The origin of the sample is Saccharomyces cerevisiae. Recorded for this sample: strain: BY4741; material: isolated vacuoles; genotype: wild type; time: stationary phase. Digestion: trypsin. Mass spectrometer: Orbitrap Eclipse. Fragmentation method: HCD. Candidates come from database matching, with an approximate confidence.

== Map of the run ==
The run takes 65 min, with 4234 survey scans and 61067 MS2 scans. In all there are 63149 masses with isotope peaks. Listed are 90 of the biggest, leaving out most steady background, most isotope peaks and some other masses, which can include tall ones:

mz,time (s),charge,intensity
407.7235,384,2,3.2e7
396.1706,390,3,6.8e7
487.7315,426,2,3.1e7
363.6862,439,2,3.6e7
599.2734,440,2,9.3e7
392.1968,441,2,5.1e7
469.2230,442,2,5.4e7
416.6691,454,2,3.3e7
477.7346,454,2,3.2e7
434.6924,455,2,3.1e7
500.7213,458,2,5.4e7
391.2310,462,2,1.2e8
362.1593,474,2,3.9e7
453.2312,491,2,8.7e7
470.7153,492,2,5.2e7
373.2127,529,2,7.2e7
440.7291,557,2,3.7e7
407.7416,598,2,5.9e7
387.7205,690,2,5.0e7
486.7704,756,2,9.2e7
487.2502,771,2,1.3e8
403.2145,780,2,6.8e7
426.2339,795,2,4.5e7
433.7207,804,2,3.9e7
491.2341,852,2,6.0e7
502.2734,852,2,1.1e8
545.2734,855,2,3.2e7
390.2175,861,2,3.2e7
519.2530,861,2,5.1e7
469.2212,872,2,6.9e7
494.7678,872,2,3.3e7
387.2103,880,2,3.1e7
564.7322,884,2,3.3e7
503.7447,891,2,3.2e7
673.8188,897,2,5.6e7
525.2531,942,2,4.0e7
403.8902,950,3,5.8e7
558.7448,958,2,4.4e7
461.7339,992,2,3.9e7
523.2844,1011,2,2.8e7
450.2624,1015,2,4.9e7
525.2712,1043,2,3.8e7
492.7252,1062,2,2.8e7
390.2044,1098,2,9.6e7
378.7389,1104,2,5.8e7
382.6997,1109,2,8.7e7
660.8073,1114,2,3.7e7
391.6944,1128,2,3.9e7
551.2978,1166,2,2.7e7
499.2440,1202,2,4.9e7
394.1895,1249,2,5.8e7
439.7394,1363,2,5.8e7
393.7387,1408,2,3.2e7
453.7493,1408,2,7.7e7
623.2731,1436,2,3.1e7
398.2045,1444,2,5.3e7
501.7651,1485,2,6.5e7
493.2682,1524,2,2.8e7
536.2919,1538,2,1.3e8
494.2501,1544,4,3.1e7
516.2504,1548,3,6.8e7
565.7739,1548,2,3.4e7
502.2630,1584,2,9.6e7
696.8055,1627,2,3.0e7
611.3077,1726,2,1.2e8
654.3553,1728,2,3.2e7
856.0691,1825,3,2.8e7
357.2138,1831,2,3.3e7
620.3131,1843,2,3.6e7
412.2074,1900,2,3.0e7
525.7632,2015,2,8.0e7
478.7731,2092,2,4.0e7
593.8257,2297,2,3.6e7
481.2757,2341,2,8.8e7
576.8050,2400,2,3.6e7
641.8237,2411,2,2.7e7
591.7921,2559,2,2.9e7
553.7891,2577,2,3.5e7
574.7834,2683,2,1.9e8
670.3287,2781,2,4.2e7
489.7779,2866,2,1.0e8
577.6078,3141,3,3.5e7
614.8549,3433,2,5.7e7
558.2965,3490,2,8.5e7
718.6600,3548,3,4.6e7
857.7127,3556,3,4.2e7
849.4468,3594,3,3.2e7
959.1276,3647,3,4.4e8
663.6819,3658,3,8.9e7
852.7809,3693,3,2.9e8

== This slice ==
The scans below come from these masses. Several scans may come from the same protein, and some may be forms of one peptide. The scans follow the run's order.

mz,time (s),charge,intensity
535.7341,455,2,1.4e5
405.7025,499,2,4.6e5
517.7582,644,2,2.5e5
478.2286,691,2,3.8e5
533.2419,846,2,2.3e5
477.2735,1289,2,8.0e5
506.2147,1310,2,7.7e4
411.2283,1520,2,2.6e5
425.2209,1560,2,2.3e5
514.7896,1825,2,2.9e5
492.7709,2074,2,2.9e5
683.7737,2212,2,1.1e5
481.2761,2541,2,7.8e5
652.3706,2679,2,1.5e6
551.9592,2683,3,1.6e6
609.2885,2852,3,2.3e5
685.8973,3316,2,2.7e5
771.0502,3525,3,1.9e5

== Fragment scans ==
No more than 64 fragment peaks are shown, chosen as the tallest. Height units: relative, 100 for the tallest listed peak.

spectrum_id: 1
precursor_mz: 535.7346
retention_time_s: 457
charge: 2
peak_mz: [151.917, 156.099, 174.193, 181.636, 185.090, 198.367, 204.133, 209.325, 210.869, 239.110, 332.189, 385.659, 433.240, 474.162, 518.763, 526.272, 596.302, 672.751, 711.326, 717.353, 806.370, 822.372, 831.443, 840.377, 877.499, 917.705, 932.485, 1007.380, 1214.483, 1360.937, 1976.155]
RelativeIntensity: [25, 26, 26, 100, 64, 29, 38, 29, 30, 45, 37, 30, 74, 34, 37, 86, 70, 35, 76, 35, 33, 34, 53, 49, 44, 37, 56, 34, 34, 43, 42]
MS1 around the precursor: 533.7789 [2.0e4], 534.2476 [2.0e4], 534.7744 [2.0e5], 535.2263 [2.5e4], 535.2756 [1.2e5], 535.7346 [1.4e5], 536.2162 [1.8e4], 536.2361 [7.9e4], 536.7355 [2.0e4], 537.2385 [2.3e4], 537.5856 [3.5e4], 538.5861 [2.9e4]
Identified fragments:
- 204.133: y2 +GK
- 332.189: y3 +Q
- 433.240: y4 +T
- 596.302: y5 +Y
- 711.326: y6 +D
- 840.377: y7 +E
- 822.372: y7-H2O
Rank 1: ETEDYTQGK, confident
Source protein: Protein AST2 (AST2, P39945)

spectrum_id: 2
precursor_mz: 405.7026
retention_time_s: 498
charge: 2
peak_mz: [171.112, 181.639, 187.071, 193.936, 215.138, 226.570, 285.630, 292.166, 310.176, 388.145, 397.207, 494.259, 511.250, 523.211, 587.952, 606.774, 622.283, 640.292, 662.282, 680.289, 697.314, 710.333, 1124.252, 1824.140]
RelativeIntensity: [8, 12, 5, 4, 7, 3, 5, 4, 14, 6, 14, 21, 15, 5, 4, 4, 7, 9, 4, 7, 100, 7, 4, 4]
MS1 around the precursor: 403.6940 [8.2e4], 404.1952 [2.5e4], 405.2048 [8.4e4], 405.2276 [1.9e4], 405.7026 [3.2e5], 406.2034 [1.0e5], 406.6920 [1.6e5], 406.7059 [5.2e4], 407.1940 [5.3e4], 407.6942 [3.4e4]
Identified fragments:
- 310.176: y2 +YK
- 397.207: y3 +S
- 511.250: y4 +N
- 640.292: y5 +E
- 697.314: y6 +G
- 171.112: b2 +LG
- 292.166: y2-H2O
- 622.283: y5-H2O
- 680.289: y6-NH3
- 187.071: int(GE)
- 388.145: int(GENS)
Rank 1: LGENSYK, confident
Source protein: ER membrane protein complex subunit 2 (EMC2, P47133)

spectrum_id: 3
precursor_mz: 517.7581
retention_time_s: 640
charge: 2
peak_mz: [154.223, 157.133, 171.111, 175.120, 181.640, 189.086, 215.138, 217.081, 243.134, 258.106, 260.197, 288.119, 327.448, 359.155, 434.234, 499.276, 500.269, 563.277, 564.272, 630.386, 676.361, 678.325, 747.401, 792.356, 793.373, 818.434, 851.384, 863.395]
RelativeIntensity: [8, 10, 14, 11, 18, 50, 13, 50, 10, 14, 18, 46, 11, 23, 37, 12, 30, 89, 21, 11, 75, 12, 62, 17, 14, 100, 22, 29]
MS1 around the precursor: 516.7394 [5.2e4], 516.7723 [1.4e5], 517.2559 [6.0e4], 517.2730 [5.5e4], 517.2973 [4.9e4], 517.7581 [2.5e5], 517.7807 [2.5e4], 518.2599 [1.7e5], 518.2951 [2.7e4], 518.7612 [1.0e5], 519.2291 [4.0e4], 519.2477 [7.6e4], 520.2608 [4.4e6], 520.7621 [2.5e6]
Identified fragments:
- 175.120: y1 +R
- 434.234: y4 +AST
- 563.277: y5 +E
- 676.361: y6 +I
- 747.401: y7 +A
- 818.434: y8 +A
- 217.081: b2 +SE
- 288.119: b3 +A
- 359.155: b4 +A
- 189.086: a2
- 215.138: int(IE-CO)
- 243.134: int(IE)
Rank 1: SEAAIEASTR, confident
Source protein: Alcohol dehydrogenase 1 (ADH1, P00330) (or a close relative)

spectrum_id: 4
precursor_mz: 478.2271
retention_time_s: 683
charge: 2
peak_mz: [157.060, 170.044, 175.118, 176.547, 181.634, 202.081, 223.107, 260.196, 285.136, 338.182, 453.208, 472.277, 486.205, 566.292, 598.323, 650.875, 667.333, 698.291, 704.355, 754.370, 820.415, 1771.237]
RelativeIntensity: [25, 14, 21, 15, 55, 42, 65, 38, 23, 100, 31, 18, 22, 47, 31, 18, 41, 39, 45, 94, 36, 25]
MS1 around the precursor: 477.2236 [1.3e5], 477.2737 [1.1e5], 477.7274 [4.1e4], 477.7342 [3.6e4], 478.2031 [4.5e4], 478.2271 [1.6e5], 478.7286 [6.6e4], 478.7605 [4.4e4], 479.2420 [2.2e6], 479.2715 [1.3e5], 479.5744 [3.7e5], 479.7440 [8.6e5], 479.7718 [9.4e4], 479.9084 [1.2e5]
Identified fragments:
- 175.118: y1 +R
- 338.182: y2 +Y
- 453.208: y3 +D
- 566.292: y4 +I
- 667.333: y5 +T
- 754.370: y6 +S
- 202.081: b2 +SN
Rank 1: SNSTIDYR, confident
Source protein: Diacylglycerol O-acyltransferase 1 (DGA1, Q08650)

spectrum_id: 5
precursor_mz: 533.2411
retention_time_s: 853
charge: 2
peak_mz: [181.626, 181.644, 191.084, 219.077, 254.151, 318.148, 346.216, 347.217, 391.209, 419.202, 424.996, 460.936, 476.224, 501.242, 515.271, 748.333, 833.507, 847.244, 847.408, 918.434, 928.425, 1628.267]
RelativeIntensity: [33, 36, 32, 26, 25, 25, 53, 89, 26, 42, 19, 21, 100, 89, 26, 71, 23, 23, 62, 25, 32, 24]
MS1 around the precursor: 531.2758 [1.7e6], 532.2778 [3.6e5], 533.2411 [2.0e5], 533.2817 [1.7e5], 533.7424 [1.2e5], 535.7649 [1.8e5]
Identified fragments:
- 748.333: y6
- 847.408: y7 +V
- 918.434: y8 +A
- 219.077: b2 +M[Oxidation]A
- 318.148: b3 +V
- 254.151: b3-CH4SO
- 191.084: a2
- 501.242: parent-CH4SO^2
Rank 1: M[Oxidation]AVDEDLEK, probable
Source protein: Nitrogen permease regulator 3 (NPR3, P38742)

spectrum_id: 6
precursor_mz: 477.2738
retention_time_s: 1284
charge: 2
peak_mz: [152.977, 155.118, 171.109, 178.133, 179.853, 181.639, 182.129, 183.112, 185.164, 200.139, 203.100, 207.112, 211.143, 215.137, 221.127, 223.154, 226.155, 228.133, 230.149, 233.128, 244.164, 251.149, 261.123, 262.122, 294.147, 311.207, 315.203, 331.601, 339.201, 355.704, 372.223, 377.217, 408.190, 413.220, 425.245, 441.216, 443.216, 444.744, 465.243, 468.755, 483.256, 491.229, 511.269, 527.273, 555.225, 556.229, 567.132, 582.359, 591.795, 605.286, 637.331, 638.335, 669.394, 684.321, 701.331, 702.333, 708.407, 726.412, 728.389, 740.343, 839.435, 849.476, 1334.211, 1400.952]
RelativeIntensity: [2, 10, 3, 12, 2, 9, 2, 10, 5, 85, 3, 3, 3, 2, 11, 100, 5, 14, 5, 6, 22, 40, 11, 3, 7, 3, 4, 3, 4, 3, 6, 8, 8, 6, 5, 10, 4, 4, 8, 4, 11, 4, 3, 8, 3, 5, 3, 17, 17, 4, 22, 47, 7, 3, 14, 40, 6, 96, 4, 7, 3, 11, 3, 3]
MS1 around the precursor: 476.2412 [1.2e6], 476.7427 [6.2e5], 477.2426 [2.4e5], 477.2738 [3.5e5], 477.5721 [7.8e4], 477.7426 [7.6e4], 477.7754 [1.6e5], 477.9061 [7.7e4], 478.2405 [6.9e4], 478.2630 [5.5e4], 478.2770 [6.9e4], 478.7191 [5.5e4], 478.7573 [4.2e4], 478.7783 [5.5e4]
Identified fragments:
- 244.164: y2 +PK
- 315.203: y3 +A
- 372.223: y4 +G
- 582.359: y6 +PL
- 669.394: y7 +S
- 726.412: y8 +G
- 228.133: b2 +NI
- 226.155: y2-H2O
- 708.407: y8-H2O
- 200.139: a2
- 468.755: parent-NH3^2
- 339.201: int(PLGA)
Rank 1: NIGSPLGAPK, confident
Source protein: Multiprotein-bridging factor 1 (MBF1, O14467)

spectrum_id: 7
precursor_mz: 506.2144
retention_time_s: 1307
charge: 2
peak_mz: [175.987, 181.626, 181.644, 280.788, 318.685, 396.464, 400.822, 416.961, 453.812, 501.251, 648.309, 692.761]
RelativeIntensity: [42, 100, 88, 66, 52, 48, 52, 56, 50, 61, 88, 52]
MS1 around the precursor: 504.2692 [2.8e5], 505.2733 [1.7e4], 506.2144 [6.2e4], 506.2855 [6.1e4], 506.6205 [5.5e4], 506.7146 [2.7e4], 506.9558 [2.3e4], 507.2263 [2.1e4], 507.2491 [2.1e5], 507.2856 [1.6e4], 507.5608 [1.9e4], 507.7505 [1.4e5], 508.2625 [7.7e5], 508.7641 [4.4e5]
Identified fragments:
- 501.251: y3 +YYR
- 648.309: y4 +F
Rank 1: M[Oxidation]SEFYYR, possible
Source protein: Pore membrane protein of 33 kDa (POM33, Q12164), if the peptide is right

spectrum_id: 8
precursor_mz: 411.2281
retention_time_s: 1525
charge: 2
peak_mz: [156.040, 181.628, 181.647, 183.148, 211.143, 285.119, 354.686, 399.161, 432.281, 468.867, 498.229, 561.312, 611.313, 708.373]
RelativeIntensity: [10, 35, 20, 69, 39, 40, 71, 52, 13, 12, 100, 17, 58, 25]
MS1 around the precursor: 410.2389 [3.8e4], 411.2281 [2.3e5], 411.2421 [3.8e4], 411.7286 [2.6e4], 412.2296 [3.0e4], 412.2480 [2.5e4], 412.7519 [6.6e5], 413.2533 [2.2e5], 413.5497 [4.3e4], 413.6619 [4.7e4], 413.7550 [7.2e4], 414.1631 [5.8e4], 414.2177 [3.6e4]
Identified fragments:
- 285.119: y2 +HE
- 399.161: y4 +GG
- 498.229: y5 +V
- 611.313: y6 +L
- 354.686: y7^2 +P
- 211.143: b2 +LP
- 183.148: a2
- 561.312: int(PLVGGH)
Rank 1: LPLVGGHE, confident
Source protein: Alcohol dehydrogenase 1 (ADH1, P00330) (or a close relative)

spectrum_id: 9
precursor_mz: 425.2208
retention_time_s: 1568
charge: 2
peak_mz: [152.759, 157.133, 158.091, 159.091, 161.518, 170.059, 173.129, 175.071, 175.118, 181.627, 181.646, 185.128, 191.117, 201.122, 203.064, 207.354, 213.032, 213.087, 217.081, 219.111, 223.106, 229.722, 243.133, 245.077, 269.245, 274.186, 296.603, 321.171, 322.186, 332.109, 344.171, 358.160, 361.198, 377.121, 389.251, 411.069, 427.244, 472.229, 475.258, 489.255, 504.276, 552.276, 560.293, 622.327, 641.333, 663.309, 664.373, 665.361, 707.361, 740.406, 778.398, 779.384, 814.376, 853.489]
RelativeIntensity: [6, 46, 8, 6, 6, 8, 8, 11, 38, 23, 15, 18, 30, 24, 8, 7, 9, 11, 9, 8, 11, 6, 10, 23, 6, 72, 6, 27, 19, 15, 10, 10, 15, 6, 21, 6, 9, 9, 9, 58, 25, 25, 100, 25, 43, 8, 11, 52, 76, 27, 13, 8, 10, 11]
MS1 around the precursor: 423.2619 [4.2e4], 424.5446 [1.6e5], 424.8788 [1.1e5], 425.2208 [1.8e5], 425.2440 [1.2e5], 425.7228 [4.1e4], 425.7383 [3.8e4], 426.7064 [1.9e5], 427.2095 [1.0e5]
Identified fragments:
- 175.118: y1 +R
- 361.198: y2 +W
- 560.293: y4 +AQ
- 707.361: y5 +F
- 778.398: y6 +A
- 158.091: y1-NH3
- 344.171: y2-NH3
- 472.229: y3-NH3
- 159.091: imm W
Rank 1: AAFAQWR, confident
Source protein: Pore membrane protein of 33 kDa (POM33, Q12164)

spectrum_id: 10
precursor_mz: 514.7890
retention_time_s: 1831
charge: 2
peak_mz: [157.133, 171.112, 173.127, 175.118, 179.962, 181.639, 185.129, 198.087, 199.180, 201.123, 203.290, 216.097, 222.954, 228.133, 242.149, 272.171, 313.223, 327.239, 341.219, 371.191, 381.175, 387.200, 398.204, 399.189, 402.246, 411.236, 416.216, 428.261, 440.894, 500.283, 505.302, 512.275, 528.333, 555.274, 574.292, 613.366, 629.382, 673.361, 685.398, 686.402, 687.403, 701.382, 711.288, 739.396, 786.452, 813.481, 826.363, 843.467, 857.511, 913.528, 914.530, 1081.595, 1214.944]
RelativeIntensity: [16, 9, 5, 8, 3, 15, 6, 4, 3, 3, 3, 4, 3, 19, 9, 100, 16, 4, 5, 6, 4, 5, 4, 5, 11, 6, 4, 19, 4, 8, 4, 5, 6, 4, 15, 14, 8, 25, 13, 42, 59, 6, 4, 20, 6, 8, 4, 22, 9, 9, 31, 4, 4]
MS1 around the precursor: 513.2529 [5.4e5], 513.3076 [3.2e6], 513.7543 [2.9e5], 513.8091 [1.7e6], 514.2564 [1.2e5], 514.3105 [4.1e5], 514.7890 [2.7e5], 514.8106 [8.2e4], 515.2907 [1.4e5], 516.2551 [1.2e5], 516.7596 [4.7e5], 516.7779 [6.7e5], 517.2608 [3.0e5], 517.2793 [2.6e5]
Identified fragments:
- 175.118: y1 +R
- 272.171: y2 +P
- 387.200: y3 +D
- 500.283: y4 +I
- 613.366: y5 +L
- 813.481: y7 +SL
- 216.097: b2 +QS
- 416.216: b4 +SL
- 198.087: b2-H2O
- 398.204: b4-H2O
- 399.189: b4-NH3
- 512.275: b5-NH3
- 739.396: b7-H2O
Rank 1: QSSLLIDPR, confident
Source protein: Protein AST2 (AST2, P39945)

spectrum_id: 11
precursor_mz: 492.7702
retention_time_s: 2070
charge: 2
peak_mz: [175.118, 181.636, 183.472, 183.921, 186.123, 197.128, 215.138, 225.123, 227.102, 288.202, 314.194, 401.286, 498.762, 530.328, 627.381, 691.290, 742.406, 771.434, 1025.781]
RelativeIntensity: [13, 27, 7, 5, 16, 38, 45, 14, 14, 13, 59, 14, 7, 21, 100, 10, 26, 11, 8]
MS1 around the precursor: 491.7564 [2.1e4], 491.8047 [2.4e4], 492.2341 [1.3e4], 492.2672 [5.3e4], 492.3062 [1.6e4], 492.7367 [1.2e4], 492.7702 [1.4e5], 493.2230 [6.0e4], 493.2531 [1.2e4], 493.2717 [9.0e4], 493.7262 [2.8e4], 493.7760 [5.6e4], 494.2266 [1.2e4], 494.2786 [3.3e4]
Identified fragments:
- 175.118: y1 +R
- 288.202: y2 +L
- 401.286: y3 +L
- 530.328: y4 +E
- 627.381: y5 +P
- 314.194: y5^2
- 742.406: y6 +D
- 225.123: b2-H2O
- 215.138: a2
- 227.102: int(PE)
Rank 1: EIDPELLR, confident
Source protein: Large ribosomal subunit protein uL18 (RPL5, P26321)

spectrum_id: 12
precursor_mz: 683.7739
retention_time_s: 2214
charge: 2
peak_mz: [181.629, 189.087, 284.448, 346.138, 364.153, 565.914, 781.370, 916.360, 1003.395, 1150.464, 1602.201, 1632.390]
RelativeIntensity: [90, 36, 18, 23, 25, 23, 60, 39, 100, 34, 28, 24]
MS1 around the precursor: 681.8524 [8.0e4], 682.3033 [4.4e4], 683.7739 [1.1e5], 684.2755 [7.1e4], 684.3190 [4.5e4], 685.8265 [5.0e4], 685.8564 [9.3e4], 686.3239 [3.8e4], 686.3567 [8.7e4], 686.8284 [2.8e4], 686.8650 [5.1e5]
Identified fragments:
- 916.360: y7
- 1003.395: y8 +S
- 1150.464: y9 +F
- 364.153: b3 +DTF
- 346.138: b3-H2O
- 189.087: a2
Rank 1: DTFSDNFDYDK, probable
Source protein: Putative sulfate transporter YPR003C (YPR003C, P53394)

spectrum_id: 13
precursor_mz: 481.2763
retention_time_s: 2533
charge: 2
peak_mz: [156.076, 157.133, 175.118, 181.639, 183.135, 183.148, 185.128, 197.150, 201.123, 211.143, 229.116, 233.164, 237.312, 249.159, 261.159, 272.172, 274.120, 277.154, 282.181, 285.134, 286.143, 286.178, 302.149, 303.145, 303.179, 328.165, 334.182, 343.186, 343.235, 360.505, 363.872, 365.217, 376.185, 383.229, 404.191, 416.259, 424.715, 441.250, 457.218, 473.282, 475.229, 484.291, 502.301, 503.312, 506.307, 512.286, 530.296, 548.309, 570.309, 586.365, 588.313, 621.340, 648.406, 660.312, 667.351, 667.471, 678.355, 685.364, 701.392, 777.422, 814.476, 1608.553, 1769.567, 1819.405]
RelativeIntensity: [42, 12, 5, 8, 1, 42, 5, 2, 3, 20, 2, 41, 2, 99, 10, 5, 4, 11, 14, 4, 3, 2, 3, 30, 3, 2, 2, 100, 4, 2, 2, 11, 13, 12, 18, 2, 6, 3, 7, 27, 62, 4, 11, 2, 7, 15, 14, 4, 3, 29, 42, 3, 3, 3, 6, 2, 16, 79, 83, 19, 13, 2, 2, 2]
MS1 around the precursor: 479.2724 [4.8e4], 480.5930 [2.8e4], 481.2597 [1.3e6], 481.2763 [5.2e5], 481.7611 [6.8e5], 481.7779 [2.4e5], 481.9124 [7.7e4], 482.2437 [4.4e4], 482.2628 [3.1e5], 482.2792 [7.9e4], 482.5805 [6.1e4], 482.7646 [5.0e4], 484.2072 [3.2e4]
Identified fragments:
- 175.118: y1 +R
- 303.179: y2 +Q
- 416.259: y3 +L
- 473.282: y4 +G
- 586.365: y5 +I
- 701.392: y6 +D
- 814.476: y7 +L
- 261.159: b2 +FL
- 376.185: b3 +D
- 233.164: a2
Rank 1: FLDIGLQR, confident
Source protein: Large ribosomal subunit protein uL18 (RPL5, P26321)

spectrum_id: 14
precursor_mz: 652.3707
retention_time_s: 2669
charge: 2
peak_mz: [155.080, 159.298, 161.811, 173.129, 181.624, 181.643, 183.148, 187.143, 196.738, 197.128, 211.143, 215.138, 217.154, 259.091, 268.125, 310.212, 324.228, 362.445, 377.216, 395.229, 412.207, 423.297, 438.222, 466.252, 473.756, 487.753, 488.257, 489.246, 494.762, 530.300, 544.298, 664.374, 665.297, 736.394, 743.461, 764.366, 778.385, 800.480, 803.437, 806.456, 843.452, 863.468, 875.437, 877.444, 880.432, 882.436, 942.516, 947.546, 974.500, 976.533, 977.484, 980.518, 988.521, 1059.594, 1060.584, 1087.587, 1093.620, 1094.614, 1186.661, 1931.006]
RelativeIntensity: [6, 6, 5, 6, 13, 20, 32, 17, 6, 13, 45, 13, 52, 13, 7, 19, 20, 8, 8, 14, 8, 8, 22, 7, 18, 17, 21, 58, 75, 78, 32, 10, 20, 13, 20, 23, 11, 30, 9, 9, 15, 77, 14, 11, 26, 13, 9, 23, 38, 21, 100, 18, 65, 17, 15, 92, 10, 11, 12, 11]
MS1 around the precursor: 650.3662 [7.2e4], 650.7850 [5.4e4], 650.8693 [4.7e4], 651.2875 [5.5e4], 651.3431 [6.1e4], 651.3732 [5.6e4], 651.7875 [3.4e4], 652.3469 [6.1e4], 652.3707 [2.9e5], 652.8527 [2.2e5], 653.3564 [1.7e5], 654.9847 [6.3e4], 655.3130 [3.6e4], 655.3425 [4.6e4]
Identified fragments:
- 217.154: y2 +VV
- 980.518: y11
- 211.143: b2 +LP
- 324.228: b3 +L
- 423.297: b4 +V
- 803.437: b8
- 466.252: b10^2 +GA
- 988.521: b11 +G
- 494.762: b11^2
- 1087.587: b12 +V
- 544.298: b12^2
- 1186.661: b13 +V
- 183.148: a2
- 1059.594: a12
- 310.212: int(PLV)
Rank 1: LPLVGGHEGAGVVV, confident
Source protein: Alcohol dehydrogenase 1 (ADH1, P00330) (or a close relative)

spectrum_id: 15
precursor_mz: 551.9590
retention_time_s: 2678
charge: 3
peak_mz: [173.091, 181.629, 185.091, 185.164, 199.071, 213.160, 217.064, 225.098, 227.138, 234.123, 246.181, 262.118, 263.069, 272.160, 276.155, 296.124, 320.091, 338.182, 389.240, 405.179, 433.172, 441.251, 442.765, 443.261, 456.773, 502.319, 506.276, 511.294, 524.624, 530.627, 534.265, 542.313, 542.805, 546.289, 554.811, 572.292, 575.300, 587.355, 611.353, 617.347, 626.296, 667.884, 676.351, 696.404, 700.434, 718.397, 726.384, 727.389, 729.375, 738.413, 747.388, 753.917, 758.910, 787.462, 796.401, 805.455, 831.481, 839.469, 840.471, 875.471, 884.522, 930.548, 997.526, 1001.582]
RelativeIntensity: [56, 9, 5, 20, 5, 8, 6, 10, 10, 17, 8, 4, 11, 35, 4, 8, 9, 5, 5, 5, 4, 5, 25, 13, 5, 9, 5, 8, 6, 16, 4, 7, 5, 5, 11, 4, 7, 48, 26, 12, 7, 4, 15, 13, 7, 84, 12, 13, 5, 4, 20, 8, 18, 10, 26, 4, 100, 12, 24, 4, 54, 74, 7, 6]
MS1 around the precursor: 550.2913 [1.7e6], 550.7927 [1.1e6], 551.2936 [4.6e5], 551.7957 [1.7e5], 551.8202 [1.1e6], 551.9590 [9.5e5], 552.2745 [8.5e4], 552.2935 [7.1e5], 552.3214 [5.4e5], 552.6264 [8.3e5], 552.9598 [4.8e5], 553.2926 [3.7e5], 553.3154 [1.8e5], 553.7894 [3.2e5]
Identified fragments:
- 246.181: y2 +VK
- 587.355: y5 +PPF
- 700.434: y6 +I
- 787.462: y7 +S
- 884.522: y8 +P
- 442.765: y8^2
- 511.294: y9^2 +H
- 554.811: y10^2 +S
- 611.353: y11^2 +I
- 696.404: y13^2 +GI
- 753.917: y14^2 +D
- 263.069: b2 +M[Oxidation]D
- 320.091: b3 +G
- 433.172: b4 +I
- 534.265: b10^2
- 199.071: b2-CH4SO
- 405.179: a4
- 530.627: parent-CH4SO^3
- 546.289: parent-NH3^3
- 338.182: int(ISH)
- 441.251: int(PPFV)
Rank 1: M[Oxidation]DGIISHPSIPPFVK, confident
Source protein: Pore membrane protein of 33 kDa (POM33, Q12164)
Further peaks fit a co-eluting peptide: M[Oxidation]HLIDLGIATEAEVK (3+), giving y5 575.300, b5 626.296, y6 676.351, y7 747.388, b7 796.401

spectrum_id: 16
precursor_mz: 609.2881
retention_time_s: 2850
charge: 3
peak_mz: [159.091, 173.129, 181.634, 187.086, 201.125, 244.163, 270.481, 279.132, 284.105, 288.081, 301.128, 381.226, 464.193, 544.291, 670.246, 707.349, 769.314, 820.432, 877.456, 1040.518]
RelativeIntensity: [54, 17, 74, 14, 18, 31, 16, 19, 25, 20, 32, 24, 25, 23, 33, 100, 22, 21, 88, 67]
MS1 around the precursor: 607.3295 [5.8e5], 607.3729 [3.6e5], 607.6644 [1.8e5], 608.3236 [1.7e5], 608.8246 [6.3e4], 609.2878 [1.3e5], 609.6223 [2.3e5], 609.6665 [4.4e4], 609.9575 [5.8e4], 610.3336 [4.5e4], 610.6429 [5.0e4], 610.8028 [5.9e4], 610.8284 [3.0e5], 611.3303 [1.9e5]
Identified fragments:
- 244.163: y2 +PK
- 381.226: y3 +H
- 544.291: y4 +Y
- 707.349: y5 +Y
- 820.432: y6 +I
- 877.456: y7 +G
- 1040.518: y8 +Y
- 301.128: b2 +WN
- 284.105: b2-NH3
- 670.246: b6-NH3
- 769.314: b7-NH3
- 288.081: int(GDD)
- 464.193: int(YYH)
- 159.091: imm W
Rank 1: WNVGDDVYGIYYHPK, confident
Source protein: Protein AST2 (AST2, P39945)

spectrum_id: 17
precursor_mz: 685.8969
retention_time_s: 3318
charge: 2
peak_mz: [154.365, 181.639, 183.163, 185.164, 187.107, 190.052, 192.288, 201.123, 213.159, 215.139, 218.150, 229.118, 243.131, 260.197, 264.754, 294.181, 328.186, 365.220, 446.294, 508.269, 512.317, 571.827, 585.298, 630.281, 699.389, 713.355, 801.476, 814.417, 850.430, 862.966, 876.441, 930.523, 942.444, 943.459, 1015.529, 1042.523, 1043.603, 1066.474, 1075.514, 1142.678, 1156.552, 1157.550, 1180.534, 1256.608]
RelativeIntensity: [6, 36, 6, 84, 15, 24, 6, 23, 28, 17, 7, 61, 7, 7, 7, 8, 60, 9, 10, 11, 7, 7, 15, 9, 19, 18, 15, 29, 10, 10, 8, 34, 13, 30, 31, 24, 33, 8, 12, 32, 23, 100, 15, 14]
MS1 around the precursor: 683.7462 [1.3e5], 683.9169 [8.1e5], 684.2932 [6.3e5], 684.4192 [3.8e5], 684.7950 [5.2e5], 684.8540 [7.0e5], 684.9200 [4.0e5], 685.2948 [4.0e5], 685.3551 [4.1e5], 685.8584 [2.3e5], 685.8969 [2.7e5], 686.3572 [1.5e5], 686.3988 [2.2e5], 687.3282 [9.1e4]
Identified fragments:
- 260.197: y2 +LK
- 446.294: y4 +SV
- 801.476: y7 +NLQ
- 930.523: y8 +E
- 1043.603: y9 +L
- 1142.678: y10 +V
- 229.118: b2 +VE
- 328.186: b3 +V
- 201.123: a2
Rank 1: VEVLENLQSVLK, confident
Source protein: ATP synthase subunit delta, mitochondrial (ATP16, Q12165)

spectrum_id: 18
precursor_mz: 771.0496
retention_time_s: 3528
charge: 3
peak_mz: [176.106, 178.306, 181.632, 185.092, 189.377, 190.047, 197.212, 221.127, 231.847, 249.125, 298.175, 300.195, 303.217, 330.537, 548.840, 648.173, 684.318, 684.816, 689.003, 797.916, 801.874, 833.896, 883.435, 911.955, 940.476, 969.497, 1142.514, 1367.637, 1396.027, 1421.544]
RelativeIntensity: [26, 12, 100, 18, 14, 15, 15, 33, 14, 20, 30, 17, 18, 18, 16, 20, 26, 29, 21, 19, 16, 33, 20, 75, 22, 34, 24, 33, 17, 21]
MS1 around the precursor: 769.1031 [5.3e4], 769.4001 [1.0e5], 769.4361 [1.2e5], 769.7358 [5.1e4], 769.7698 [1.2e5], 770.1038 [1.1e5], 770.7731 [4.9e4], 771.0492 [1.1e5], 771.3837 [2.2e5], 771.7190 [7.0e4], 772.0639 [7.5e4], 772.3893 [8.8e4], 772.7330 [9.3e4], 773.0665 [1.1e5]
Identified fragments:
- 1142.514: y9
- 1367.637: y11 +PQ
- 684.318: y11^2
- 833.896: y14^2 +IDA
- 883.435: y15^2 +V
- 249.125: b2 +FT
- 221.127: a2
- 298.175: int(PSI)
- 684.816: y11^2 isotope
Rank 1: FTPSIVIDAPQYYVDHFNGK, probable
Source protein: U2 small nuclear ribonucleoprotein A' (LEA1, Q08963)

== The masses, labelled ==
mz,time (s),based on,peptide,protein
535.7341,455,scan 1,ETEDYTQGK,AST2
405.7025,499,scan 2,LGENSYK,EMC2
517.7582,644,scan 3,SEAAIEASTR,ADH1 (or a close relative)
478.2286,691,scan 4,SNSTIDYR,DGA1
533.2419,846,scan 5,M[Oxidation]AVDEDLEK,NPR3
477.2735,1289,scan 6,NIGSPLGAPK,MBF1
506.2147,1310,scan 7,M[Oxidation]SEFYYR (uncertain),"POM33, if the peptide is right"
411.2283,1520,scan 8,LPLVGGHE,ADH1 (or a close relative)
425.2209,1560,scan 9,AAFAQWR,POM33
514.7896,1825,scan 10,QSSLLIDPR,AST2
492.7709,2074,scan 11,EIDPELLR,RPL5
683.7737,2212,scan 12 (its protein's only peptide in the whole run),DTFSDNFDYDK,YPR003C (rests on one peptide)
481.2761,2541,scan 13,FLDIGLQR,RPL5
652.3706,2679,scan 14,LPLVGGHEGAGVVV,ADH1 (or a close relative)
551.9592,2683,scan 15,M[Oxidation]DGIISHPSIPPFVK,POM33
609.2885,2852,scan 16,WNVGDDVYGIYYHPK,AST2
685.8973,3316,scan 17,VEVLENLQSVLK,ATP16
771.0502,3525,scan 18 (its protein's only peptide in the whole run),FTPSIVIDAPQYYVDHFNGK,LEA1 (rests on one peptide)

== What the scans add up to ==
- Scans 1, 10 and 16: 3 peptides of Protein AST2 (AST2, P39945). These scans cover residues 128-142, 149-157 and 289-297 of its 430 residues.
- Scans 3, 8 and 14: 3 peptides of Alcohol dehydrogenase 1 (ADH1, P00330). These scans cover residues 61-74 and 249-258 of its 348 residues. Each could also come from a close relative.
- Scans 9 and 15: 2 peptides of Pore membrane protein of 33 kDa (POM33, Q12164). These scans cover residues 227-233 and 236-250 of its 279 residues. Scan 7 may belong here too.
- Scans 11 and 13: 2 peptides of Large ribosomal subunit protein uL18 (RPL5, P26321). These scans cover residues 145-152 and 189-196 of its 297 residues.